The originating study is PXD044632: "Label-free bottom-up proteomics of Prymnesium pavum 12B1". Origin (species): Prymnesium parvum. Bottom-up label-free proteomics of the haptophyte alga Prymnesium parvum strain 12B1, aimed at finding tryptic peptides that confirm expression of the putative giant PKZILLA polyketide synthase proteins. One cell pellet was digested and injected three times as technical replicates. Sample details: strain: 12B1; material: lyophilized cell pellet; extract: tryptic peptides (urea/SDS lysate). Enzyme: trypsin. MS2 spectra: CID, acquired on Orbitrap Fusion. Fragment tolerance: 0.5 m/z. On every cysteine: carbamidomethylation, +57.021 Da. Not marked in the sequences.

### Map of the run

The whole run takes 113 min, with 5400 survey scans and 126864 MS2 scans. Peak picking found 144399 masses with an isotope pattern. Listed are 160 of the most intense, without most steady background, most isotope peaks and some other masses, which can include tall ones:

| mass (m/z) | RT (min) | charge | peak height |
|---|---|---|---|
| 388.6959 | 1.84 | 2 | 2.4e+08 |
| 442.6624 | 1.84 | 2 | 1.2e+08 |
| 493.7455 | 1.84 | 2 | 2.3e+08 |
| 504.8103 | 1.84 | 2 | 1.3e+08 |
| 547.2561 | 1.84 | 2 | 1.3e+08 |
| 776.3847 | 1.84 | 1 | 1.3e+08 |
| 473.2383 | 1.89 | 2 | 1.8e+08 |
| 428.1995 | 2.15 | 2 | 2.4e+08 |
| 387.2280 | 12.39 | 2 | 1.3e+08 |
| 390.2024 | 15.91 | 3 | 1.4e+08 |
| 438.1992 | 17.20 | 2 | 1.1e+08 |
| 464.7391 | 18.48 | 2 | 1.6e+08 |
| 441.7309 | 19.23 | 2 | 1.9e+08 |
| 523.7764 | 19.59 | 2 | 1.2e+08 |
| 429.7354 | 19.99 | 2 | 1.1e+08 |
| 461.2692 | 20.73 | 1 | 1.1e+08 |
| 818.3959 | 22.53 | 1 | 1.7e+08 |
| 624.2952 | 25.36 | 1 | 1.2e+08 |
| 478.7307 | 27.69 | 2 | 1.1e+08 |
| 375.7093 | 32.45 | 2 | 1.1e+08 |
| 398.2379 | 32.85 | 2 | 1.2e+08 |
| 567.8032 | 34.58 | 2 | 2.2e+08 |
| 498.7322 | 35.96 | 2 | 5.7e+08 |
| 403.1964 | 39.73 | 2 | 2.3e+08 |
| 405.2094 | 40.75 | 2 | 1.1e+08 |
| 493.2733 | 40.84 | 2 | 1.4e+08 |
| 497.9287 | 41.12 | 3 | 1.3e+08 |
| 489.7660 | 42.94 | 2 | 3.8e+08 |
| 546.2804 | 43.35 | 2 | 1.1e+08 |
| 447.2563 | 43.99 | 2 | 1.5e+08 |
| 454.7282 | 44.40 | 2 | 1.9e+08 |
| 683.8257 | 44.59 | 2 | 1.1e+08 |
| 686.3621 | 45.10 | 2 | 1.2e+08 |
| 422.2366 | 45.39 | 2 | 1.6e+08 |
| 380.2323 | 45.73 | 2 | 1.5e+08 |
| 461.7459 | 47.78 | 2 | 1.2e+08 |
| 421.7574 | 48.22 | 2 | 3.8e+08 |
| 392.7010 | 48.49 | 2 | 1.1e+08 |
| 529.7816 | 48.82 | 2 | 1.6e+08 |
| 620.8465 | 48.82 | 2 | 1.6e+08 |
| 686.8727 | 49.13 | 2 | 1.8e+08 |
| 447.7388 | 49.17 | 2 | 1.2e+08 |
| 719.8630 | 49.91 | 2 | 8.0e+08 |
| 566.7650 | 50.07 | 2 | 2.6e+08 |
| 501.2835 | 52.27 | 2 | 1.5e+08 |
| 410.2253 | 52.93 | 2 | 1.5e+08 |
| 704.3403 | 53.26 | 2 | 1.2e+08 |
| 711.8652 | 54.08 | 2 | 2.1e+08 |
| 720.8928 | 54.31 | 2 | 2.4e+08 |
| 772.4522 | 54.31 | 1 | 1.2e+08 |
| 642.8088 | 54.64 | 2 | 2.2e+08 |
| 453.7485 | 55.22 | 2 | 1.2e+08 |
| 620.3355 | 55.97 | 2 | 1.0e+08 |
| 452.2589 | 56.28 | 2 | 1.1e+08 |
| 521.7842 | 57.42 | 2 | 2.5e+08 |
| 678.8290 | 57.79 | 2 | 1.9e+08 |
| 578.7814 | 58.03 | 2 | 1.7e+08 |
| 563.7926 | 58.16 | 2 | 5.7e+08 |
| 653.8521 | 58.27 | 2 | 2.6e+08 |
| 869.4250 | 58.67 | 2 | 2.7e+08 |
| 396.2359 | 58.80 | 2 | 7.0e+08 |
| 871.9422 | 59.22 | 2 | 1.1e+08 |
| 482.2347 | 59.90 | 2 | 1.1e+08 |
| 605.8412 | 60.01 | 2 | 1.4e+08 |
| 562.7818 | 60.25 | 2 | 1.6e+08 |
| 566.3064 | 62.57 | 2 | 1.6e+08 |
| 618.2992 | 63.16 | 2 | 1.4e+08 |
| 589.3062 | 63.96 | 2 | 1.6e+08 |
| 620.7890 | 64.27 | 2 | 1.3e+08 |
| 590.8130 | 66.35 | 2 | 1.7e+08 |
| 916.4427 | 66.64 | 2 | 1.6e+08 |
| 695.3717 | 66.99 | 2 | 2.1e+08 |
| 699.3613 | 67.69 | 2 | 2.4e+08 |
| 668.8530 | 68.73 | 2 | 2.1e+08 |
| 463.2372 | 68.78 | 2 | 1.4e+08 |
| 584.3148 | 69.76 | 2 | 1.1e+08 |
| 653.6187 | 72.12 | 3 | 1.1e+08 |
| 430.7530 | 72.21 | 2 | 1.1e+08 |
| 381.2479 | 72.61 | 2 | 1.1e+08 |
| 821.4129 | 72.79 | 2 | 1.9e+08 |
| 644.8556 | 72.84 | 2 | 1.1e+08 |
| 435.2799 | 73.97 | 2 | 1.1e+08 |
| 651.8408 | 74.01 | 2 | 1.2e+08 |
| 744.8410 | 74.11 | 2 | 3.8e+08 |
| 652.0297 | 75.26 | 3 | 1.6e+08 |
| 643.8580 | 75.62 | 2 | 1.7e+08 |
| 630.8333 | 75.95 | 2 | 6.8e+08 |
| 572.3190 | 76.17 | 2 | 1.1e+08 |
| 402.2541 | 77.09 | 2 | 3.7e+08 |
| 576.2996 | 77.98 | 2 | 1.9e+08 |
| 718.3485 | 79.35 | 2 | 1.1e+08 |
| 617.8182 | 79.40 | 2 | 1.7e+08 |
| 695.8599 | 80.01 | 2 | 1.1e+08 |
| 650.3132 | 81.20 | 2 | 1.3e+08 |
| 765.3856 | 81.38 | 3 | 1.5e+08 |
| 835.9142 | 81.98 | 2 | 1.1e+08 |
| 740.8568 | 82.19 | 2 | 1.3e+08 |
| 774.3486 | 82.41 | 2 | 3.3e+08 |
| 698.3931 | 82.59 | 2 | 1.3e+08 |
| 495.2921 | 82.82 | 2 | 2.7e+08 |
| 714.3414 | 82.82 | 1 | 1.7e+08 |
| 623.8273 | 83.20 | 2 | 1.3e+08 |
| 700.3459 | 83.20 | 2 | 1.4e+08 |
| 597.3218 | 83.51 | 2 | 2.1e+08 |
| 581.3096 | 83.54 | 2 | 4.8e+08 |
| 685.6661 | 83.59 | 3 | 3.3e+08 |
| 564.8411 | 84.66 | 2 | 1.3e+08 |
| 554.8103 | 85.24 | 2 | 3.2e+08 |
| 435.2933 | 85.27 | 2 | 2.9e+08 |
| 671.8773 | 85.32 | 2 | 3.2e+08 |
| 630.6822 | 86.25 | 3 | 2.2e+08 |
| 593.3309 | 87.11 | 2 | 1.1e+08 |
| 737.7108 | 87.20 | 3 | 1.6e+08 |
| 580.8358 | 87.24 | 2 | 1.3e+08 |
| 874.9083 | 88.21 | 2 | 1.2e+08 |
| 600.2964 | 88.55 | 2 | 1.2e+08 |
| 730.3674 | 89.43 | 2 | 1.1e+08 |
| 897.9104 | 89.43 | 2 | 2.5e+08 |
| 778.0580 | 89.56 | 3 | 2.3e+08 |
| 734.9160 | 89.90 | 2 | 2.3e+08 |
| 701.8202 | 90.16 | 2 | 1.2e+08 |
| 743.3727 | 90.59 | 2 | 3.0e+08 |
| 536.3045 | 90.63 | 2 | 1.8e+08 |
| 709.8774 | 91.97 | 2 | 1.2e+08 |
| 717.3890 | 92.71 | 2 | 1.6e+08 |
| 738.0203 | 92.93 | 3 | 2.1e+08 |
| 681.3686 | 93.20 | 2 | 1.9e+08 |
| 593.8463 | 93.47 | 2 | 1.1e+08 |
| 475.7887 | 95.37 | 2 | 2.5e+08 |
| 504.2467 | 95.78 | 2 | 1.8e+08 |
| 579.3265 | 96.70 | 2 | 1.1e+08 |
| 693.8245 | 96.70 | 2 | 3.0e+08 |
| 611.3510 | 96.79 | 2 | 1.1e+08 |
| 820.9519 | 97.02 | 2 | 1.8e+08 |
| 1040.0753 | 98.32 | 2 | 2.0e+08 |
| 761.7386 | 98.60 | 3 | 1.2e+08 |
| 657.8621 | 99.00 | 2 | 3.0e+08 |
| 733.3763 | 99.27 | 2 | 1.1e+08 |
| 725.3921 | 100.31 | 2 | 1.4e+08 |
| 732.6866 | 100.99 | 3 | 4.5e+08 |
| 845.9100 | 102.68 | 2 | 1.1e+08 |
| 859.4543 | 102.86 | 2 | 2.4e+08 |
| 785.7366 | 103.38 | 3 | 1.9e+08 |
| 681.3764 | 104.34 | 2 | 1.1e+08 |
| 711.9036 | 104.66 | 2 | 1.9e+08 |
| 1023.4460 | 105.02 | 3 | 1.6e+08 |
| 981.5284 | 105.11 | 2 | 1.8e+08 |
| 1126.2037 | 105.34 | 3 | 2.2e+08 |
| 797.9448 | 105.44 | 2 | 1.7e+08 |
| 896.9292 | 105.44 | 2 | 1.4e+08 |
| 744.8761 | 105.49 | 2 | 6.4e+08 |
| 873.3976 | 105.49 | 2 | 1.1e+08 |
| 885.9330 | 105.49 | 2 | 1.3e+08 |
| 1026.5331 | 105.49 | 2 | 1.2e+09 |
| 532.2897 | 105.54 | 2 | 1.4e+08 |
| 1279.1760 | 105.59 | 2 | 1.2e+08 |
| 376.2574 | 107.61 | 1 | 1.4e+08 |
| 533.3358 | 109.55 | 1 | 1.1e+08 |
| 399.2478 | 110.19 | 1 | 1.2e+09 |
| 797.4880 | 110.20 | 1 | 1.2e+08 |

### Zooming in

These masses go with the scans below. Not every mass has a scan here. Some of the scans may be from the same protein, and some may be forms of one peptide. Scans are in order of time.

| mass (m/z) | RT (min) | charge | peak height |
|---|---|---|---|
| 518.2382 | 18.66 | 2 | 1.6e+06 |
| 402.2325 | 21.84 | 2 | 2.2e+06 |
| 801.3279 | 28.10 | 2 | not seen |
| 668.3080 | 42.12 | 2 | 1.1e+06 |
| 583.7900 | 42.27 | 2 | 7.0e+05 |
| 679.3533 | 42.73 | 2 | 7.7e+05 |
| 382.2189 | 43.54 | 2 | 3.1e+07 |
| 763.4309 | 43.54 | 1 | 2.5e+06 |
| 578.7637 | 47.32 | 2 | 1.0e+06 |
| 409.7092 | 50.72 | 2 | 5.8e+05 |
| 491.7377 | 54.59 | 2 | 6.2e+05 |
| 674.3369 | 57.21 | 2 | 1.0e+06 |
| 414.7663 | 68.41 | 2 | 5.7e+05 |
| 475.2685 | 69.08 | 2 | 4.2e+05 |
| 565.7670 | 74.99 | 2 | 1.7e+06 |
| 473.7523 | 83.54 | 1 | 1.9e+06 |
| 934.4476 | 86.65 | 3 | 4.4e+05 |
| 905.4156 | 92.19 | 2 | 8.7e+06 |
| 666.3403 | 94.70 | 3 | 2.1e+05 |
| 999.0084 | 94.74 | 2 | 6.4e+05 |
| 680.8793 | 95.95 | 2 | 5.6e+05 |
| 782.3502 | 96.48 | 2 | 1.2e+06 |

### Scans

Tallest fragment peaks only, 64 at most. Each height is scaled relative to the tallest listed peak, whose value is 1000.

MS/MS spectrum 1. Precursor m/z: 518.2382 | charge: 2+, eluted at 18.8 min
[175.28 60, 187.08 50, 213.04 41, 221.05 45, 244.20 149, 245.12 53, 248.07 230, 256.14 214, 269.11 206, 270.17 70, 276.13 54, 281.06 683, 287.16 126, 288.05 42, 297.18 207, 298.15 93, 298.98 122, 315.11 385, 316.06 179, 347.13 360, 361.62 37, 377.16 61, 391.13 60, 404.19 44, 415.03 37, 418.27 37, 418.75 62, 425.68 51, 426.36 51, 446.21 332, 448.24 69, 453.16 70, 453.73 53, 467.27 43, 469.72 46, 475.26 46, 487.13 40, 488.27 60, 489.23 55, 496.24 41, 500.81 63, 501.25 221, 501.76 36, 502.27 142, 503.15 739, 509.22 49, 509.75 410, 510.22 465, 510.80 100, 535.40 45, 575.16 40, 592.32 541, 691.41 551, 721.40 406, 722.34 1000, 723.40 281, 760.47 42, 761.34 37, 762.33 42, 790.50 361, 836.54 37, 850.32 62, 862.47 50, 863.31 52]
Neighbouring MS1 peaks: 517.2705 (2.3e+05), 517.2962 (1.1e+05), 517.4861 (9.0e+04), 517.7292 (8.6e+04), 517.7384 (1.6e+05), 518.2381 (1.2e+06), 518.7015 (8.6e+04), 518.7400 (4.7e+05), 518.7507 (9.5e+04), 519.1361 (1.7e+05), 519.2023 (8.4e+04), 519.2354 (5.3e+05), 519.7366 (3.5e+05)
First choice: unassigned

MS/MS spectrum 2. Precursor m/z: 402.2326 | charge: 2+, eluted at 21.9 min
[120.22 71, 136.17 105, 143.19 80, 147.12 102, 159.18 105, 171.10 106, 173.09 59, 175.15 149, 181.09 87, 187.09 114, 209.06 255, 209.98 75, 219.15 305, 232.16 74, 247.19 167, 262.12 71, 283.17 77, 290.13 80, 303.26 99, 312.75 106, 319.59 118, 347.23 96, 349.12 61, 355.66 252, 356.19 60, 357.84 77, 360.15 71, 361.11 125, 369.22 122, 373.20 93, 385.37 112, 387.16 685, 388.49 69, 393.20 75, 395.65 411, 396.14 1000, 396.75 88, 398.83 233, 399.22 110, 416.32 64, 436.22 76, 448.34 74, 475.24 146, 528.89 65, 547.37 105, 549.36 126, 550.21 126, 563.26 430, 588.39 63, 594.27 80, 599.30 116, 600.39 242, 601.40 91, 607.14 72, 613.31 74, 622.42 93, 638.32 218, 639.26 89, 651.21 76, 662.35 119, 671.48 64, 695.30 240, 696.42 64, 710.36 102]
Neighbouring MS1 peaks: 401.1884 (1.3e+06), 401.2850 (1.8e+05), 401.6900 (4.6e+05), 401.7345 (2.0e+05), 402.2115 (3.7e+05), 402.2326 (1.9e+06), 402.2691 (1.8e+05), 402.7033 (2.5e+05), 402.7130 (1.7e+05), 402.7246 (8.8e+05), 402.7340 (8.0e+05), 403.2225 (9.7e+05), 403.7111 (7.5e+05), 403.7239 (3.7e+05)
First choice: unidentified

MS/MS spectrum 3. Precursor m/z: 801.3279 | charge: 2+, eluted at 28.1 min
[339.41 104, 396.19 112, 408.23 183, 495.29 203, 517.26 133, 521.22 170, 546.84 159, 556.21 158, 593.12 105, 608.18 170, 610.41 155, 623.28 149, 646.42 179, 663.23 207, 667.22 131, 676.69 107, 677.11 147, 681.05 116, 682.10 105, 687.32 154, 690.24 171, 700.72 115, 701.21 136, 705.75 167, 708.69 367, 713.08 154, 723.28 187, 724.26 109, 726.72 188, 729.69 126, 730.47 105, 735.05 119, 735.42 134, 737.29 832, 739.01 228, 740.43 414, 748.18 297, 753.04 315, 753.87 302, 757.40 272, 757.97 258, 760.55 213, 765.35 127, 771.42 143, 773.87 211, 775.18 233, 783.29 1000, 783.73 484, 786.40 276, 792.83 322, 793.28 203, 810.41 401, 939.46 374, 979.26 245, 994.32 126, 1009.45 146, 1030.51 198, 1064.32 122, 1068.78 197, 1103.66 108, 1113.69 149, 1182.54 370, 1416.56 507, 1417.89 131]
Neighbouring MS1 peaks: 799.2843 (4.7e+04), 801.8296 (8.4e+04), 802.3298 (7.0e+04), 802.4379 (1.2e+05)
First choice: GQSFNEESDSTDSAK (confidence 99%)
Identified fragments: 517.26 = b5-NH3; 521.22 = y5; 663.23 = b6; 708.69 = y13++; 723.28 = y7; 724.26 = y7 M+1; 810.41 = y8; 939.46 = y9; 994.32 = b9; 1182.54 = y11; 1416.56 = y13

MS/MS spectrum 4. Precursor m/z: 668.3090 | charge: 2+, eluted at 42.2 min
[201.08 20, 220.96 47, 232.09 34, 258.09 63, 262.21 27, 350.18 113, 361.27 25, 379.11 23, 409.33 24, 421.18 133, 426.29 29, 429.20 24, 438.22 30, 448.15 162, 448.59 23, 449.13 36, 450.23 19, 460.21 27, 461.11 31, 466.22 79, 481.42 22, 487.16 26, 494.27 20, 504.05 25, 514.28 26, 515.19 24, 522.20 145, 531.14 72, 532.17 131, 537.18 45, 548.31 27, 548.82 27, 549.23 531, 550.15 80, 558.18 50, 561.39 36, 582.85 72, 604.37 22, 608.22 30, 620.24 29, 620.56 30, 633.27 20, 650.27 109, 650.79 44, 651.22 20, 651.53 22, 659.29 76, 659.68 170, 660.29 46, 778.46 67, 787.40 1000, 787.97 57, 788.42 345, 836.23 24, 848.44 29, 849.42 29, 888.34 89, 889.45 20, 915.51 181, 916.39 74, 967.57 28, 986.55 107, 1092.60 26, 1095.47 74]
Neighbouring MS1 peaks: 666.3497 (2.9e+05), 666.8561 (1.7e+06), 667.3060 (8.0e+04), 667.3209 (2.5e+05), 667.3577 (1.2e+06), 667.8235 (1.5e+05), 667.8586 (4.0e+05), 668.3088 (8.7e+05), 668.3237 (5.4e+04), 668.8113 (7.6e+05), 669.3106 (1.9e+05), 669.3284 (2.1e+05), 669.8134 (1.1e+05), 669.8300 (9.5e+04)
First choice: YGEAQPEISEGR (confidence 99%)
Identified fragments: 232.09 = y2; 350.18 = b3; 361.27 = y3; 421.18 = b4; 448.15 = y4; 531.14 = b5-H2O; 532.17 = b5-NH3; 549.23 = b5; 550.15 = b5 M+1; 561.39 = y5; 659.29 = precursor-H2O++; 787.40 = y7; 888.34 = b8; 889.45 = b8 M+1; 915.51 = y8; 916.39 = y8 M+1; 986.55 = y9

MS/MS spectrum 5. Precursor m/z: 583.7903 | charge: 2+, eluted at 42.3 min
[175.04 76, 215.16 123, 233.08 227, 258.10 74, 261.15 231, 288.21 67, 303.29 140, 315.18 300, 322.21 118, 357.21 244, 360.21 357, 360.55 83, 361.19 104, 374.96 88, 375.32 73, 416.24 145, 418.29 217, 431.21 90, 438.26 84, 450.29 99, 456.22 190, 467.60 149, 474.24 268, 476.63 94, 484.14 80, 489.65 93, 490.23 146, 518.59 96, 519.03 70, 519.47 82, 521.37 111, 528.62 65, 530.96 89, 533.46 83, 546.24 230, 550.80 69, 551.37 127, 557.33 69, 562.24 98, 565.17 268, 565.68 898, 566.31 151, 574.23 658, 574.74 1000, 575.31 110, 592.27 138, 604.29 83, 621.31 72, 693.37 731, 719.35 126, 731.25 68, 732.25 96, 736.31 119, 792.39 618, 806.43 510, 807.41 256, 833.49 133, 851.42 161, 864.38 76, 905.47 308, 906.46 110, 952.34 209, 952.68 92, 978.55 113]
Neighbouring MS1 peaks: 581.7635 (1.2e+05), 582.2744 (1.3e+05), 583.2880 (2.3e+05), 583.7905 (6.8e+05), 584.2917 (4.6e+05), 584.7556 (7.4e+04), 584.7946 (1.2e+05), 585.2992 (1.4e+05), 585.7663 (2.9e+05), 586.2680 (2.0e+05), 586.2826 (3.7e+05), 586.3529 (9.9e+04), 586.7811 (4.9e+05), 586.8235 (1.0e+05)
First choice: STSVVFQDQR (confidence 99%)
Identified fragments: 175.04 = y1; 258.10 = b3-H2O; 303.29 = y2; 357.21 = b4-H2O; 375.32 = b4; 418.29 = y3; 456.22 = b5-H2O; 474.24 = b5; 546.24 = y4; 574.74 = precursor-H2O++; 621.31 = b6; 693.37 = y5; 731.25 = b7-H2O; 792.39 = y6; 864.38 = b8; 978.55 = y8

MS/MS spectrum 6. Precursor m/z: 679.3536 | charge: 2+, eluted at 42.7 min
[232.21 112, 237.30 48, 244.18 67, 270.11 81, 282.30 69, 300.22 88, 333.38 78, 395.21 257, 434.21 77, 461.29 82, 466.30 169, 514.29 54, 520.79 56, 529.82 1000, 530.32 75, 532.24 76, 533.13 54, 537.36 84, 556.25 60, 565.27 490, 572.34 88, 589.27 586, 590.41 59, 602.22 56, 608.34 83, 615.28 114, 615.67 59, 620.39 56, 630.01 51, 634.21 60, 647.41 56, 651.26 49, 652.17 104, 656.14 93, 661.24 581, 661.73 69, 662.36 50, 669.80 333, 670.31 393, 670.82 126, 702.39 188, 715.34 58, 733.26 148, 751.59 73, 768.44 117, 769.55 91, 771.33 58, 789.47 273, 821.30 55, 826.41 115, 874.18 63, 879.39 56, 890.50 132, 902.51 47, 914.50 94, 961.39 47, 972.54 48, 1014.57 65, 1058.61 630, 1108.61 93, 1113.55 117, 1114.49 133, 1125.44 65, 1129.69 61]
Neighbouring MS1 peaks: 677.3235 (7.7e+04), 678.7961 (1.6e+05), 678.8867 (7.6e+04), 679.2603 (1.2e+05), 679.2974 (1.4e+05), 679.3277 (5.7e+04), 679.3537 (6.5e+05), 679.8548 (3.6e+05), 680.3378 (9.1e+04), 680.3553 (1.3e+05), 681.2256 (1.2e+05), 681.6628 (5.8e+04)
First choice: EVAPATSIGAQTGR (confidence 99%)
Identified fragments: 232.21 = y2; 282.30 = b3-H2O; 300.22 = b3; 395.21 = y8++; 461.29 = y4; 514.29 = y5-H2O; 529.82 = y11++; 532.24 = y5; 565.27 = y12++; 572.34 = y6-NH3; 589.27 = y6; 590.41 = y6 M+1; 670.31 = precursor-H2O++; 702.39 = y7; 789.47 = y8; 826.41 = b9; 879.39 = b10-H2O; 890.50 = y9; 1058.61 = y11; 1108.61 = b12-H2O; 1129.69 = y12

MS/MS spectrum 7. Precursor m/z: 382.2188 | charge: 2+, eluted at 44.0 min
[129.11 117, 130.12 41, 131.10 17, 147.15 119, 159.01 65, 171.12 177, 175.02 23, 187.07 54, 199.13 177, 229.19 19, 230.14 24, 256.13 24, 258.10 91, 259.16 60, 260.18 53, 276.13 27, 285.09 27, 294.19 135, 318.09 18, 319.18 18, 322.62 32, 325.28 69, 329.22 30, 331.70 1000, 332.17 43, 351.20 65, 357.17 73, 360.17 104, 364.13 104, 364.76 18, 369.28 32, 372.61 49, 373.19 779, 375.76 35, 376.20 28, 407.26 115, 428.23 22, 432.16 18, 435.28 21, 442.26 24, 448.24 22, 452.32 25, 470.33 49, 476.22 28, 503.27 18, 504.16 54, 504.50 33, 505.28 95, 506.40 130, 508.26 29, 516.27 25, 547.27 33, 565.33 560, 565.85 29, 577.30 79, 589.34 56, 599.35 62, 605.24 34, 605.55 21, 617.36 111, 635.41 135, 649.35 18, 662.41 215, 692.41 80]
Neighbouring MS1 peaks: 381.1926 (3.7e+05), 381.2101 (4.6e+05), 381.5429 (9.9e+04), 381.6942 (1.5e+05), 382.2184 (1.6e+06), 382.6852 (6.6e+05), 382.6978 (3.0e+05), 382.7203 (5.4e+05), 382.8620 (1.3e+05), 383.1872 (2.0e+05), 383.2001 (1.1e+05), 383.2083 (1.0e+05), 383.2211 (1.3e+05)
First choice: TPGTLFK (confidence 90%)
Identified fragments: 129.11 = y1-H2O; 147.15 = y1; 171.12 = a2; 199.13 = b2; 256.13 = b3; 294.19 = y2; 329.22 = a4; 331.70 = y6++; 357.17 = b4; 373.19 = precursor-H2O++; 407.26 = y3; 442.26 = a5; 452.32 = b5-H2O; 470.33 = b5; 508.26 = y4; 547.27 = y5-H2O; 565.33 = y5; 589.34 = a6; 599.35 = b6-H2O; 617.36 = b6; 662.41 = y6

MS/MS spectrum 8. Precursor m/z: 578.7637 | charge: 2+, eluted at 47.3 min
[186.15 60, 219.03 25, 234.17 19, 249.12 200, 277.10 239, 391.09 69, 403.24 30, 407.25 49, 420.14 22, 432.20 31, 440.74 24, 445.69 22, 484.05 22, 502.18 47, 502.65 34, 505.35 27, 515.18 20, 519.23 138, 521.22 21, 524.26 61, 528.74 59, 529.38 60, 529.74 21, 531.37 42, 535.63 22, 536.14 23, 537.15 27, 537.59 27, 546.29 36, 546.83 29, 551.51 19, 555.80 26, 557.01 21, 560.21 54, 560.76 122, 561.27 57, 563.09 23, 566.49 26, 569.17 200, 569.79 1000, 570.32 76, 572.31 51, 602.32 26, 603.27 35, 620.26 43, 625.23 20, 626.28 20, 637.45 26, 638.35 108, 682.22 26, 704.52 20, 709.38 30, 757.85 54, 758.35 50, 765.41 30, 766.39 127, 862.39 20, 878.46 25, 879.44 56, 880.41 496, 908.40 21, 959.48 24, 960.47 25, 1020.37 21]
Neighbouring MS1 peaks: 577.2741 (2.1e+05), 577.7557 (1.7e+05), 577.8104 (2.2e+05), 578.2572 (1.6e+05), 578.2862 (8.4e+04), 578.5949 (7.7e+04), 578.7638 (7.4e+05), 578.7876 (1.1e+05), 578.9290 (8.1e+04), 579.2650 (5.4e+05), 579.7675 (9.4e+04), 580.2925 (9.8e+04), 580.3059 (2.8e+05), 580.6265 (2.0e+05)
First choice: no peptide assigned

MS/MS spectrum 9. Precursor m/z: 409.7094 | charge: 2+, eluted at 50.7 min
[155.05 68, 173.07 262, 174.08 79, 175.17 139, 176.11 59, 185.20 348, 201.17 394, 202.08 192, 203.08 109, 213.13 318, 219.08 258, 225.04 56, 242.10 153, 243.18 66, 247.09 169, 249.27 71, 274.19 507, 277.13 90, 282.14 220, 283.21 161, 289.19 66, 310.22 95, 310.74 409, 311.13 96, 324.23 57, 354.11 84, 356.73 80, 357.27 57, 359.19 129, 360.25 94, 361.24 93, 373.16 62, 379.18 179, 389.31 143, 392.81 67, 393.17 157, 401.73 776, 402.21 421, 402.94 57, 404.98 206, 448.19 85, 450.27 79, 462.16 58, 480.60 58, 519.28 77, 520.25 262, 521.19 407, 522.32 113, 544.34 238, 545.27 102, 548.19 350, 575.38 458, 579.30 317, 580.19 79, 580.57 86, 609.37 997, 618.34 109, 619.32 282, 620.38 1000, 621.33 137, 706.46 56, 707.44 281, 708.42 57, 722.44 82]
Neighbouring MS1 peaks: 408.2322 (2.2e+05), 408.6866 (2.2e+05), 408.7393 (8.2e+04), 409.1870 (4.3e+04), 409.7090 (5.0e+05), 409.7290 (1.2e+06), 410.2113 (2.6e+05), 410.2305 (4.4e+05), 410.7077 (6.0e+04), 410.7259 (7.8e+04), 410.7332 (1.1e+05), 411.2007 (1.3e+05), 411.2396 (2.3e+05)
First choice: TAADWVR (confidence 70%)
Identified fragments: 155.05 = b2-H2O; 173.07 = b2; 175.17 = y1; 274.19 = y2; 359.19 = b4; 575.38 = y4

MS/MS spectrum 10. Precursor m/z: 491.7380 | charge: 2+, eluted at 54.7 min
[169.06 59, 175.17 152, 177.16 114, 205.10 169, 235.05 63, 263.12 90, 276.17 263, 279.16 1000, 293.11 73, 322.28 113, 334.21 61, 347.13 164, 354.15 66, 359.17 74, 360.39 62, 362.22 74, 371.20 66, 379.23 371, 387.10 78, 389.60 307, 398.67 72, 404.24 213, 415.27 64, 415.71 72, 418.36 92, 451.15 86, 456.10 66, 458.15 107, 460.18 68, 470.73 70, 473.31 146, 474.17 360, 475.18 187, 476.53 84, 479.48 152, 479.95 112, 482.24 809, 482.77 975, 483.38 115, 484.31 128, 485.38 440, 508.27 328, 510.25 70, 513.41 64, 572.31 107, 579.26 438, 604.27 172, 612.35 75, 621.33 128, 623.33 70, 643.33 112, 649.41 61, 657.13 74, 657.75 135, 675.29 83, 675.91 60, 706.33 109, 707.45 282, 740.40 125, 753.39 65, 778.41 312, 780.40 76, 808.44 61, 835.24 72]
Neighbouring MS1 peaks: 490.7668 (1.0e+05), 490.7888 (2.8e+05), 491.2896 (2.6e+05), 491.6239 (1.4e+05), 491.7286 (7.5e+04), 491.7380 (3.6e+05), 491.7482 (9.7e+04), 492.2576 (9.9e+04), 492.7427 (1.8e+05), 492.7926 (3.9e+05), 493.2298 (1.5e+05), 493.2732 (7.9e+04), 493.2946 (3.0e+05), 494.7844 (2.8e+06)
First choice: GFAQAEGFR (confidence 99%)
Identified fragments: 175.17 = y1; 177.16 = a2; 205.10 = b2; 276.17 = b3; 322.28 = y2; 354.15 = y6++; 362.22 = y3-NH3; 379.23 = y3; 387.10 = b4-NH3; 389.60 = y7++; 404.24 = b4; 458.15 = b5-NH3; 482.77 = precursor-H2O++; 508.27 = y4; 579.26 = y5; 604.27 = b6; 643.33 = b7-H2O; 707.45 = y6; 778.41 = y7; 780.40 = a8; 808.44 = b8

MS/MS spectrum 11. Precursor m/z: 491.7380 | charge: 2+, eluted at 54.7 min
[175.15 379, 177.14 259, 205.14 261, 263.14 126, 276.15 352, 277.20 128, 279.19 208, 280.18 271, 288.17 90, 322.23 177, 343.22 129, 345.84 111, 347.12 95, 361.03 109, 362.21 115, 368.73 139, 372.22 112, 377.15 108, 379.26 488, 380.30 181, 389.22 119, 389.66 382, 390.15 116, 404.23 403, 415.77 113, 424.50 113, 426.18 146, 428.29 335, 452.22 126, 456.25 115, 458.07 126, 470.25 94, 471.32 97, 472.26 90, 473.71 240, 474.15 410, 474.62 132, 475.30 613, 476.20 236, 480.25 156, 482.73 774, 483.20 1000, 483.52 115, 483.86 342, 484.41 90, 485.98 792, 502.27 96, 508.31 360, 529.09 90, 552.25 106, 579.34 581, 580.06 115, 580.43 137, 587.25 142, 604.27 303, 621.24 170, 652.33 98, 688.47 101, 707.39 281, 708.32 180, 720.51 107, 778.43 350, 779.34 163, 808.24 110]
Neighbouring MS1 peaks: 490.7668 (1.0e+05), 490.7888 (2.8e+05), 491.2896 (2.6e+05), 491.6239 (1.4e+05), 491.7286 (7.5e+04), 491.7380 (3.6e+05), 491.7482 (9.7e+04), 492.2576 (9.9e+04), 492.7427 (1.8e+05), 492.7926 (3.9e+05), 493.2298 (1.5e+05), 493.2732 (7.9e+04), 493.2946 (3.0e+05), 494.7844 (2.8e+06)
Same precursor as scan 10 and at about the same time. Recurring here: scan 10's y1, y2, y3, y4, y5, y6, y7 and y7++.
First choice: GFAQAEGFR (confidence 99%)
Identified fragments: 175.15 = y1; 177.14 = a2; 205.14 = b2; 276.15 = b3; 322.23 = y2; 362.21 = y3-NH3; 379.26 = y3; 380.30 = y3 M+1; 389.66 = y7++; 404.23 = b4; 475.30 = b5; 476.20 = b5 M+1; 482.73 = precursor-H2O++; 508.31 = y4; 579.34 = y5; 587.25 = b6-NH3; 604.27 = b6; 707.39 = y6; 778.43 = y7; 779.34 = y7 M+1

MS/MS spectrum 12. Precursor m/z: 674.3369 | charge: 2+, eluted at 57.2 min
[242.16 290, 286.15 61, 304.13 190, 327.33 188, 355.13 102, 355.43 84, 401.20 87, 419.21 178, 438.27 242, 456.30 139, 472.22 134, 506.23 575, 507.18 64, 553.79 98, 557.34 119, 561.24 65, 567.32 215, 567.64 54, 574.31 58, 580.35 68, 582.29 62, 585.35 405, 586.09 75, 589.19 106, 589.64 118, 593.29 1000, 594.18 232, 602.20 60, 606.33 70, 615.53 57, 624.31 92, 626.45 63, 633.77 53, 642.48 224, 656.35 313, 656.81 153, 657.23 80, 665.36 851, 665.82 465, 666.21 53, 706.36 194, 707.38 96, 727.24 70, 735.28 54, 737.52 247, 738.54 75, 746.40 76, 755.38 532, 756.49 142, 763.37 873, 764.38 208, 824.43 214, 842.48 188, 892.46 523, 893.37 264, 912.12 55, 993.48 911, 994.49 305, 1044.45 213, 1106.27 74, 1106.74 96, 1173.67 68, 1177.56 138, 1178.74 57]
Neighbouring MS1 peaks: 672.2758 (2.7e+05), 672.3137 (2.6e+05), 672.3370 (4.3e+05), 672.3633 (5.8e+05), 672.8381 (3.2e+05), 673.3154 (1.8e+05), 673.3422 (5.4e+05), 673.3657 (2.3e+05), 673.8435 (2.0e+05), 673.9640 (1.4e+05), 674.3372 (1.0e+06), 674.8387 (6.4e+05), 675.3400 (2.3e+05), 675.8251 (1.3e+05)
First choice: VAALTEGLSSDER (confidence 99%)
Identified fragments: 242.16 = b3; 286.15 = y2-H2O; 304.13 = y2; 327.33 = a4; 355.13 = b4; 401.20 = y3-H2O; 419.21 = y3; 438.27 = b5-H2O; 456.30 = b5; 506.23 = y4; 507.18 = y4 M+1; 553.79 = y10++; 557.34 = a6; 567.32 = b6-H2O; 580.35 = y11-H2O++; 585.35 = b6; 593.29 = y5; 594.18 = y5 M+1; 624.31 = b7-H2O; 642.48 = b7; 665.36 = precursor-H2O++; 706.36 = y6; 707.38 = y6 M+1; 737.52 = b8-H2O; 738.54 = b8-H2O M+1; 746.40 = y7-NH3; 755.38 = b8; 756.49 = b8 M+1; 763.37 = y7; 764.38 = y7 M+1; 824.43 = b9-H2O; 842.48 = b9; 892.46 = y8; 893.37 = y8 M+1; 993.48 = y9; 994.49 = y9 M+1; 1044.45 = b11; 1173.67 = b12; 1177.56 = y11; 1178.74 = y11 M+1

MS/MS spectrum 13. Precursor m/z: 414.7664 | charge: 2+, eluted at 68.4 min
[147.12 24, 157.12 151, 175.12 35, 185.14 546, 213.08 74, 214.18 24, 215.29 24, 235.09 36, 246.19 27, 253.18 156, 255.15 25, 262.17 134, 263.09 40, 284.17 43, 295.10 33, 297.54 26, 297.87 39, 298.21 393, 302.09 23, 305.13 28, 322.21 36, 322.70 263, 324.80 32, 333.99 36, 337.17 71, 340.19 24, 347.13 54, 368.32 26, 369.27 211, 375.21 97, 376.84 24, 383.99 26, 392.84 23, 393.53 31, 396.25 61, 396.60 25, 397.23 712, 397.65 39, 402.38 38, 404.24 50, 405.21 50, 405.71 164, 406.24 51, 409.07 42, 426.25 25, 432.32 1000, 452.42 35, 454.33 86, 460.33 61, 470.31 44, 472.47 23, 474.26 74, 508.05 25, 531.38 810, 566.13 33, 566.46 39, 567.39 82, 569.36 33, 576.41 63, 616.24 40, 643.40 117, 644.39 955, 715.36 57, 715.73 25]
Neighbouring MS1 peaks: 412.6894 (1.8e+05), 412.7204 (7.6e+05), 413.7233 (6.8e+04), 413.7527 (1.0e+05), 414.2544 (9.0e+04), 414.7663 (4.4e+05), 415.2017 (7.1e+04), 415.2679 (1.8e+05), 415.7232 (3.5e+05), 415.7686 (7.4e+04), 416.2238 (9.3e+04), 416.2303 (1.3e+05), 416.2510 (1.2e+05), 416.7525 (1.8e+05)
First choice: LAIVGLSR (confidence 99%)
Identified fragments: 157.12 = a2 or y1-H2O; 175.12 = y1; 185.14 = b2; 262.17 = y2; 298.21 = b3; 322.70 = y6++; 369.27 = a4; 375.21 = y3; 397.23 = b4; 405.71 = precursor-H2O++; 432.32 = y4; 454.33 = b5; 531.38 = y5; 567.39 = b6; 644.39 = y6; 715.36 = y7

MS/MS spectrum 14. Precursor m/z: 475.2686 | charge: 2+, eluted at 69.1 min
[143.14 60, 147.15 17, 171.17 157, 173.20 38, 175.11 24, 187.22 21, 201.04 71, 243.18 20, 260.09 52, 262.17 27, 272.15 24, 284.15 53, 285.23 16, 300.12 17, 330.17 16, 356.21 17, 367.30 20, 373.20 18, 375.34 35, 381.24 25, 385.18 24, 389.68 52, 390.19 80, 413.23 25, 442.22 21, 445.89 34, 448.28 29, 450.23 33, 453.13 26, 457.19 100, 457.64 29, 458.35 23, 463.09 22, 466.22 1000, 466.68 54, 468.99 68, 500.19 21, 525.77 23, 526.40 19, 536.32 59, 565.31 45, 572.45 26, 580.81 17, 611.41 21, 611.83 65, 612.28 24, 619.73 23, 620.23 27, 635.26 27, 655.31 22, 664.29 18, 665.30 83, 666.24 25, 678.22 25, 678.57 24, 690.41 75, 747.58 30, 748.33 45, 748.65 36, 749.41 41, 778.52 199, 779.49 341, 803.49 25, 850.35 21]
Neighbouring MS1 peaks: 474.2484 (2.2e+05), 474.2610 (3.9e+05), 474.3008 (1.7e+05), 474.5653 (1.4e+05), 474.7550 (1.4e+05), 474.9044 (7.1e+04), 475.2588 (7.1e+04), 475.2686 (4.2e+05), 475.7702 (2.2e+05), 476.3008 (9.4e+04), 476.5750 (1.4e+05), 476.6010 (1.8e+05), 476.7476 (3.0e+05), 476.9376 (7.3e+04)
First choice: VATLDGFVK (confidence 99%)
Identified fragments: 143.14 = a2; 147.15 = y1; 171.17 = b2; 272.15 = b3; 367.30 = b4-H2O; 375.34 = y3-H2O; 385.18 = b4; 390.19 = y7++; 450.23 = y4; 466.22 = precursor-H2O++; 500.19 = b5; 565.31 = y5; 779.49 = y7; 803.49 = b8

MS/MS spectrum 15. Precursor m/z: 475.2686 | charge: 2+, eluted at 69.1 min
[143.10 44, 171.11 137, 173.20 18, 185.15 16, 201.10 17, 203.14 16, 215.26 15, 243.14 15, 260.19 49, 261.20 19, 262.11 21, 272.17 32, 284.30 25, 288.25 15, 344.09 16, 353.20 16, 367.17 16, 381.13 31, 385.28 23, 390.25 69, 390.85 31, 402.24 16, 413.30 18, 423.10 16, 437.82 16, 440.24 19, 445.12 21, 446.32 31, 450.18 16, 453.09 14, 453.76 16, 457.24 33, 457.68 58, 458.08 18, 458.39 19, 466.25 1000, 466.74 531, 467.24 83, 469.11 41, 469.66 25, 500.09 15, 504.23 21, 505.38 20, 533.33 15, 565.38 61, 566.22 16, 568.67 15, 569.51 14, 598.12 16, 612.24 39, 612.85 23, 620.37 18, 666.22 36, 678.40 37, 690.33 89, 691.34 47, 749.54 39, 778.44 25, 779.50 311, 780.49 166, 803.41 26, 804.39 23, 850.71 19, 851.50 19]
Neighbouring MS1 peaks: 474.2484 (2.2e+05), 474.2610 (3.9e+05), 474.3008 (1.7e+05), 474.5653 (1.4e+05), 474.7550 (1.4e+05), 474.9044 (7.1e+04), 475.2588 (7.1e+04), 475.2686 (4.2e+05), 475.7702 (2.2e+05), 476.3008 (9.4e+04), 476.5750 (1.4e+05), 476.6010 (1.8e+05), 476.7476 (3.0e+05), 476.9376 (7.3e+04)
The same precursor as scan 14 and at about the same time. The peaks in common include scan 14's b2, b3, b4, b8, y5, y7 and y7++.
First choice: VATLDGFVK (confidence 99%)
Identified fragments: 143.10 = a2; 171.11 = b2; 272.17 = b3; 385.28 = b4; 390.25 = y7++; 466.25 = precursor-H2O++; 565.38 = y5; 566.22 = y5 M+1; 678.40 = y6; 779.50 = y7; 780.49 = y7 M+1; 803.41 = b8

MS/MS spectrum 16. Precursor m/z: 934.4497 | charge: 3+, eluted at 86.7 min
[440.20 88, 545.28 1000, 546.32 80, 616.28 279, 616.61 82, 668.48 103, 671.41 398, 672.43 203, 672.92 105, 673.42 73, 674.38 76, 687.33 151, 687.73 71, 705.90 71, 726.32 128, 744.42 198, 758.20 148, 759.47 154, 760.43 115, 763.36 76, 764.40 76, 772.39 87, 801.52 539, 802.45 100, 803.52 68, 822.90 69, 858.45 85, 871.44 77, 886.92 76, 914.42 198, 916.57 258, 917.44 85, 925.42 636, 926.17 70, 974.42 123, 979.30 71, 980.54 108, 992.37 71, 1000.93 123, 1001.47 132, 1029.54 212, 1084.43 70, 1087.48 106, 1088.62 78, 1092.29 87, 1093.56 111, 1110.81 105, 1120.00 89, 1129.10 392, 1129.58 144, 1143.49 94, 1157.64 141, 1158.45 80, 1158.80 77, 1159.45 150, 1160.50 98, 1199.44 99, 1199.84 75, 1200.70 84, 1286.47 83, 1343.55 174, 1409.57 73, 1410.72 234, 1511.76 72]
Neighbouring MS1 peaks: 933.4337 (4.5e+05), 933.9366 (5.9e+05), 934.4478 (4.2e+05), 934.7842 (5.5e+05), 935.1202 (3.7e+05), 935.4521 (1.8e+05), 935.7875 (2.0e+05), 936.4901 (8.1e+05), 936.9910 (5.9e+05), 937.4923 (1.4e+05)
First choice: FKQPEAASAASEGLAGEGADLGGAAPSWR (confidence 99%)
Identified fragments: 545.28 = y4; 546.32 = y4 M+1; 616.28 = y5; 687.33 = y6; 726.32 = y7-H2O; 744.42 = y7 or a7; 764.40 = y16++; 772.39 = b7; 801.52 = y8; 802.45 = y8 M+1; 822.90 = b17++; 886.92 = b19++; 914.42 = y9; 1000.93 = b21++; 1001.47 = b10; 1029.54 = y10; 1084.43 = b24-H2O++; 1093.56 = b24++; 1120.00 = b25-H2O++; 1129.10 = b25++; 1157.64 = y12; 1158.45 = y12 M+1; 1199.84 = y26++; 1286.47 = y13; 1343.55 = y14

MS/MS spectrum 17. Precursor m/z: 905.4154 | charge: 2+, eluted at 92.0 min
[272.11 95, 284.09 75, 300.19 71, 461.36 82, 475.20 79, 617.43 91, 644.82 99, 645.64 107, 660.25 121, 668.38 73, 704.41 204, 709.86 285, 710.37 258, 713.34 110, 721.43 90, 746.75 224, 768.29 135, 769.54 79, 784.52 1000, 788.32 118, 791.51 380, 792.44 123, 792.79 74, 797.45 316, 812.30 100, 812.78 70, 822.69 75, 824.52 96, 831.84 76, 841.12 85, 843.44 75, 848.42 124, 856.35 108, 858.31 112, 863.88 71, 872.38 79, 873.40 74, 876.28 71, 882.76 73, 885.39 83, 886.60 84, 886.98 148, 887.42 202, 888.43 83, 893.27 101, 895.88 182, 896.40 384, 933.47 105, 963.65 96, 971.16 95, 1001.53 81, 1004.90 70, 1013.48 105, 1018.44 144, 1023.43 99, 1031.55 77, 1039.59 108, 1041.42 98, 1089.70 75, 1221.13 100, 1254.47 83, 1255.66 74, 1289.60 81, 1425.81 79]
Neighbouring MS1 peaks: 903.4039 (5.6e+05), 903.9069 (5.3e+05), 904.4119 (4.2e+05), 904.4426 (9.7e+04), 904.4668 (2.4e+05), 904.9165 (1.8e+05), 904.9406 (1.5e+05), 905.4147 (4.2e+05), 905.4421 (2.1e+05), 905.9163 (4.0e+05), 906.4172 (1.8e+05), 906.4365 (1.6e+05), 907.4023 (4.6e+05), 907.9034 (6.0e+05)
First choice: DTTPINEEISFEQMR (confidence 90%)
Identified fragments: 300.19 = b3-H2O; 710.37 = y5; 797.45 = y6; 872.38 = a8; 896.40 = precursor-H2O++; 1013.48 = b9; 1039.59 = y8

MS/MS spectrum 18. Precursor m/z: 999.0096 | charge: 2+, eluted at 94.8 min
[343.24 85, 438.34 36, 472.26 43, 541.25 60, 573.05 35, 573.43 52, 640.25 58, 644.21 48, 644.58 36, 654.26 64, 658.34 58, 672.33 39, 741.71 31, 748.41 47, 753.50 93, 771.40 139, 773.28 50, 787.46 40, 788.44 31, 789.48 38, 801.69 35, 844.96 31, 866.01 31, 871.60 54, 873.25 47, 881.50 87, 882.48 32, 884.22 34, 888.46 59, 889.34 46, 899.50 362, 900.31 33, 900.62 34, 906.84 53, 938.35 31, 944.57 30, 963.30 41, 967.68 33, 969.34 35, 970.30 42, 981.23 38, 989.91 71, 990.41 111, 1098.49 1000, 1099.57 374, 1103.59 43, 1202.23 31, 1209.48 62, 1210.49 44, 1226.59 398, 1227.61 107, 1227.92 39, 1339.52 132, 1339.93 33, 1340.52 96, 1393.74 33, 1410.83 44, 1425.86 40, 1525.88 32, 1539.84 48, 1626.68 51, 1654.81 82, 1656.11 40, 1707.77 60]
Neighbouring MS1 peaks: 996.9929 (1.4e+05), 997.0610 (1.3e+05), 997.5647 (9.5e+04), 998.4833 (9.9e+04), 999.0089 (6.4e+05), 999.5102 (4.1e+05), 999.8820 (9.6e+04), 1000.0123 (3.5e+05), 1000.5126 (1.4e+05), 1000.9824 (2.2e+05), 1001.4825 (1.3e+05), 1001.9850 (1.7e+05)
First choice: VSALSEAIQPLDEATEAPR (confidence 99%)
Identified fragments: 343.24 = y3; 472.26 = y4; 573.43 = y5; 640.25 = b7-H2O; 644.21 = y6; 658.34 = b7; 753.50 = b8-H2O; 771.40 = b8; 773.28 = y7; 881.50 = b9-H2O; 888.46 = y8; 899.50 = b9; 900.31 = b9 M+1; 1098.49 = y10; 1099.57 = y10 M+1; 1209.48 = y11-NH3; 1210.49 = y11-NH3 M+1; 1226.59 = y11; 1227.61 = y11 M+1; 1339.52 = y12; 1393.74 = y13-NH3; 1410.83 = y13; 1525.88 = b15; 1539.84 = y14; 1654.81 = b16; 1707.77 = b17-H2O

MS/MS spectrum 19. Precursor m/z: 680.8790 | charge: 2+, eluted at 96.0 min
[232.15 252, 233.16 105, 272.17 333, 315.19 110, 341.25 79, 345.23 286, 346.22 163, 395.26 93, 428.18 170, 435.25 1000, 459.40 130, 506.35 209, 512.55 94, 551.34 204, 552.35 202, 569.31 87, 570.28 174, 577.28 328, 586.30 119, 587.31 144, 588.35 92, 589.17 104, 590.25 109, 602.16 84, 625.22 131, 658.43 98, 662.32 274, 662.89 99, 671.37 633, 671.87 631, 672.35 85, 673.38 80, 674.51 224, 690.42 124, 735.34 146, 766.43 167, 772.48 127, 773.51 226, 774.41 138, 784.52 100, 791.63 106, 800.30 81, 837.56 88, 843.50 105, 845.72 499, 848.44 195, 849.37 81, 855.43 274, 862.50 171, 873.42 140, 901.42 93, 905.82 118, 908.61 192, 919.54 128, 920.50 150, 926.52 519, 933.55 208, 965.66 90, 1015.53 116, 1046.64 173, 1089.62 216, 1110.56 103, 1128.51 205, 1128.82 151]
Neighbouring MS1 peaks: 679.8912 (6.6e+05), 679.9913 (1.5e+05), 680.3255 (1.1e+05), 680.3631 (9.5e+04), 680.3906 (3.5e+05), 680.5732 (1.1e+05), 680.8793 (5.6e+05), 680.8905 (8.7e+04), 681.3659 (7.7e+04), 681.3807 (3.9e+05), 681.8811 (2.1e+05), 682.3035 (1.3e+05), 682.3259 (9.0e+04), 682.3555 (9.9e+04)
First choice: NSILAATLAAYPR (confidence 98%)
Identified fragments: 272.17 = y2; 315.19 = b3; 428.18 = b4; 435.25 = y3; 506.35 = y4; 570.28 = b6; 577.28 = y5; 671.37 = b7; 671.87 = precursor-H2O++; 690.42 = y6; 766.43 = b8-H2O; 784.52 = b8; 837.56 = b9-H2O; 855.43 = b9; 862.50 = y8; 908.61 = b10-H2O; 926.52 = b10; 933.55 = y9; 1046.64 = y10; 1089.62 = b11

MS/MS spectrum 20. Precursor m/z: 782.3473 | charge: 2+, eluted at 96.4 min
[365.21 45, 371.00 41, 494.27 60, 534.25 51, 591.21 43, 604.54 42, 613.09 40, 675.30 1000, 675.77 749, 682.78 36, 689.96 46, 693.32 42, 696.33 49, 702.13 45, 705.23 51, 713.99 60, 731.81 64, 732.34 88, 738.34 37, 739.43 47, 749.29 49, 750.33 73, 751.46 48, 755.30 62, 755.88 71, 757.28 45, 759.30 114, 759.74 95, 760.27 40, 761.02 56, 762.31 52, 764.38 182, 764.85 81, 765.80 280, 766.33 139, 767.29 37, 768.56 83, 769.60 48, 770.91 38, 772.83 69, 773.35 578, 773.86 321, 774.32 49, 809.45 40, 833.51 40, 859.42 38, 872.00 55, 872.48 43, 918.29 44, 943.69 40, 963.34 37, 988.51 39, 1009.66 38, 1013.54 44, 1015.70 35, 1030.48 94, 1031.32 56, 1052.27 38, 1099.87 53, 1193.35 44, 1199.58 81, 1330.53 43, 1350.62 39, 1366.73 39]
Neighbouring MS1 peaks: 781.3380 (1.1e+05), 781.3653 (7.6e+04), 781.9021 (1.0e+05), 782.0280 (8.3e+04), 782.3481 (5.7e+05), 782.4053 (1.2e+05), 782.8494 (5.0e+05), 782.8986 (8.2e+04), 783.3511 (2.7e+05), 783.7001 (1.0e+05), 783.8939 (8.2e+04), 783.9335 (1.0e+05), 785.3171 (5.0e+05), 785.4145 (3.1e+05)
First choice: DVPGDADEMLGVMSK (confidence 55%)
Identified fragments: 365.21 = y3; 675.30 = y13++; 773.35 = precursor-H2O++; 1199.58 = b12; 1330.53 = b13

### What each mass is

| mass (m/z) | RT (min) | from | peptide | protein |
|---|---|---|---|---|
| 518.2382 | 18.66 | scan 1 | not assigned | - |
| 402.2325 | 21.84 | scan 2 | not assigned | - |
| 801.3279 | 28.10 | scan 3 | GQSFNEESDSTDSAK | PDZ domain-containing protein (A0AB34IKC4) |
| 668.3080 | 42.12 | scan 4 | YGEAQPEISEGR | Uncharacterized protein (A0AB34K695) |
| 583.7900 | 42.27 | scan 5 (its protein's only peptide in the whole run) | STSVVFQDQR | FAD dependent oxidoreductase domain-containing protein (A0AB34K703) (rests on one peptide) |
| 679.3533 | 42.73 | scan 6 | EVAPATSIGAQTGR | PDZ domain-containing protein (A0AB34IKC4) |
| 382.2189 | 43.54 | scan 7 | TPGTLFK | Carboxylic ester hydrolase (A0AB34JN88) |
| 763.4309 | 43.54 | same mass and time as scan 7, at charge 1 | TPGTLFK | Carboxylic ester hydrolase (A0AB34JN88) |
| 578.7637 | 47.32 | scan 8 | not assigned | - |
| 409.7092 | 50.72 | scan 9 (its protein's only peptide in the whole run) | TAADWVR (uncertain) | FH2 domain-containing protein (A0AB34IJN4), if the peptide is right (rests on one peptide) |
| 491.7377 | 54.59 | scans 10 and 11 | GFAQAEGFR | PDZ domain-containing protein (A0AB34IKC4) |
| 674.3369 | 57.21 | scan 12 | VAALTEGLSSDER | La-related protein 7 (A0AB34J6Y4) |
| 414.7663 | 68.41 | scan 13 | LAIVGLSR | PDZ domain-containing protein (A0AB34IKC4) |
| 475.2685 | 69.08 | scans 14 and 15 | VATLDGFVK | Uncharacterized protein (A0AB34K695) |
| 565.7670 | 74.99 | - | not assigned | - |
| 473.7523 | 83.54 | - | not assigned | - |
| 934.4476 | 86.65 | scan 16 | FKQPEAASAASEGLAGEGADLGGAAPSWR | La-related protein 7 (A0AB34J6Y4) |
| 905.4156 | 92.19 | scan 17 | DTTPINEEISFEQMR | Translation initiation factor IF-3 (A0AB34J0A8) |
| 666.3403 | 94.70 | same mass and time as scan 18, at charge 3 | VSALSEAIQPLDEATEAPR | La-related protein 7 (A0AB34J6Y4) |
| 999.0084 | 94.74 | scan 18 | VSALSEAIQPLDEATEAPR | La-related protein 7 (A0AB34J6Y4) |
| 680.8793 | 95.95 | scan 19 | NSILAATLAAYPR | La-related protein 7 (A0AB34J6Y4) |
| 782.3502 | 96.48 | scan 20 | DVPGDADEMLGVMSK (uncertain) | Translation initiation factor IF-3 (A0AB34J0A8), if the peptide is right |

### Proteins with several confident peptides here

- Scans 3, 6, 10, 11 and 13: 4 peptides of PDZ domain-containing protein (AB1Y20_012780, A0AB34IKC4). These scans cover residues 35-49, 134-142, 545-552 and 1131-1144 of its 1521 residues.
- Scans 4, 14 and 15: 2 peptides of Uncharacterized protein (AB1Y20_000582, A0AB34K695). These scans cover residues 170-181 and 577-585 of its 623 residues.
- Scans 12, 16, 18 and 19: 4 peptides of La-related protein 7 (AB1Y20_004022, A0AB34J6Y4). These scans cover residues 35-60, 67-85 and 491-519 of its 580 residues.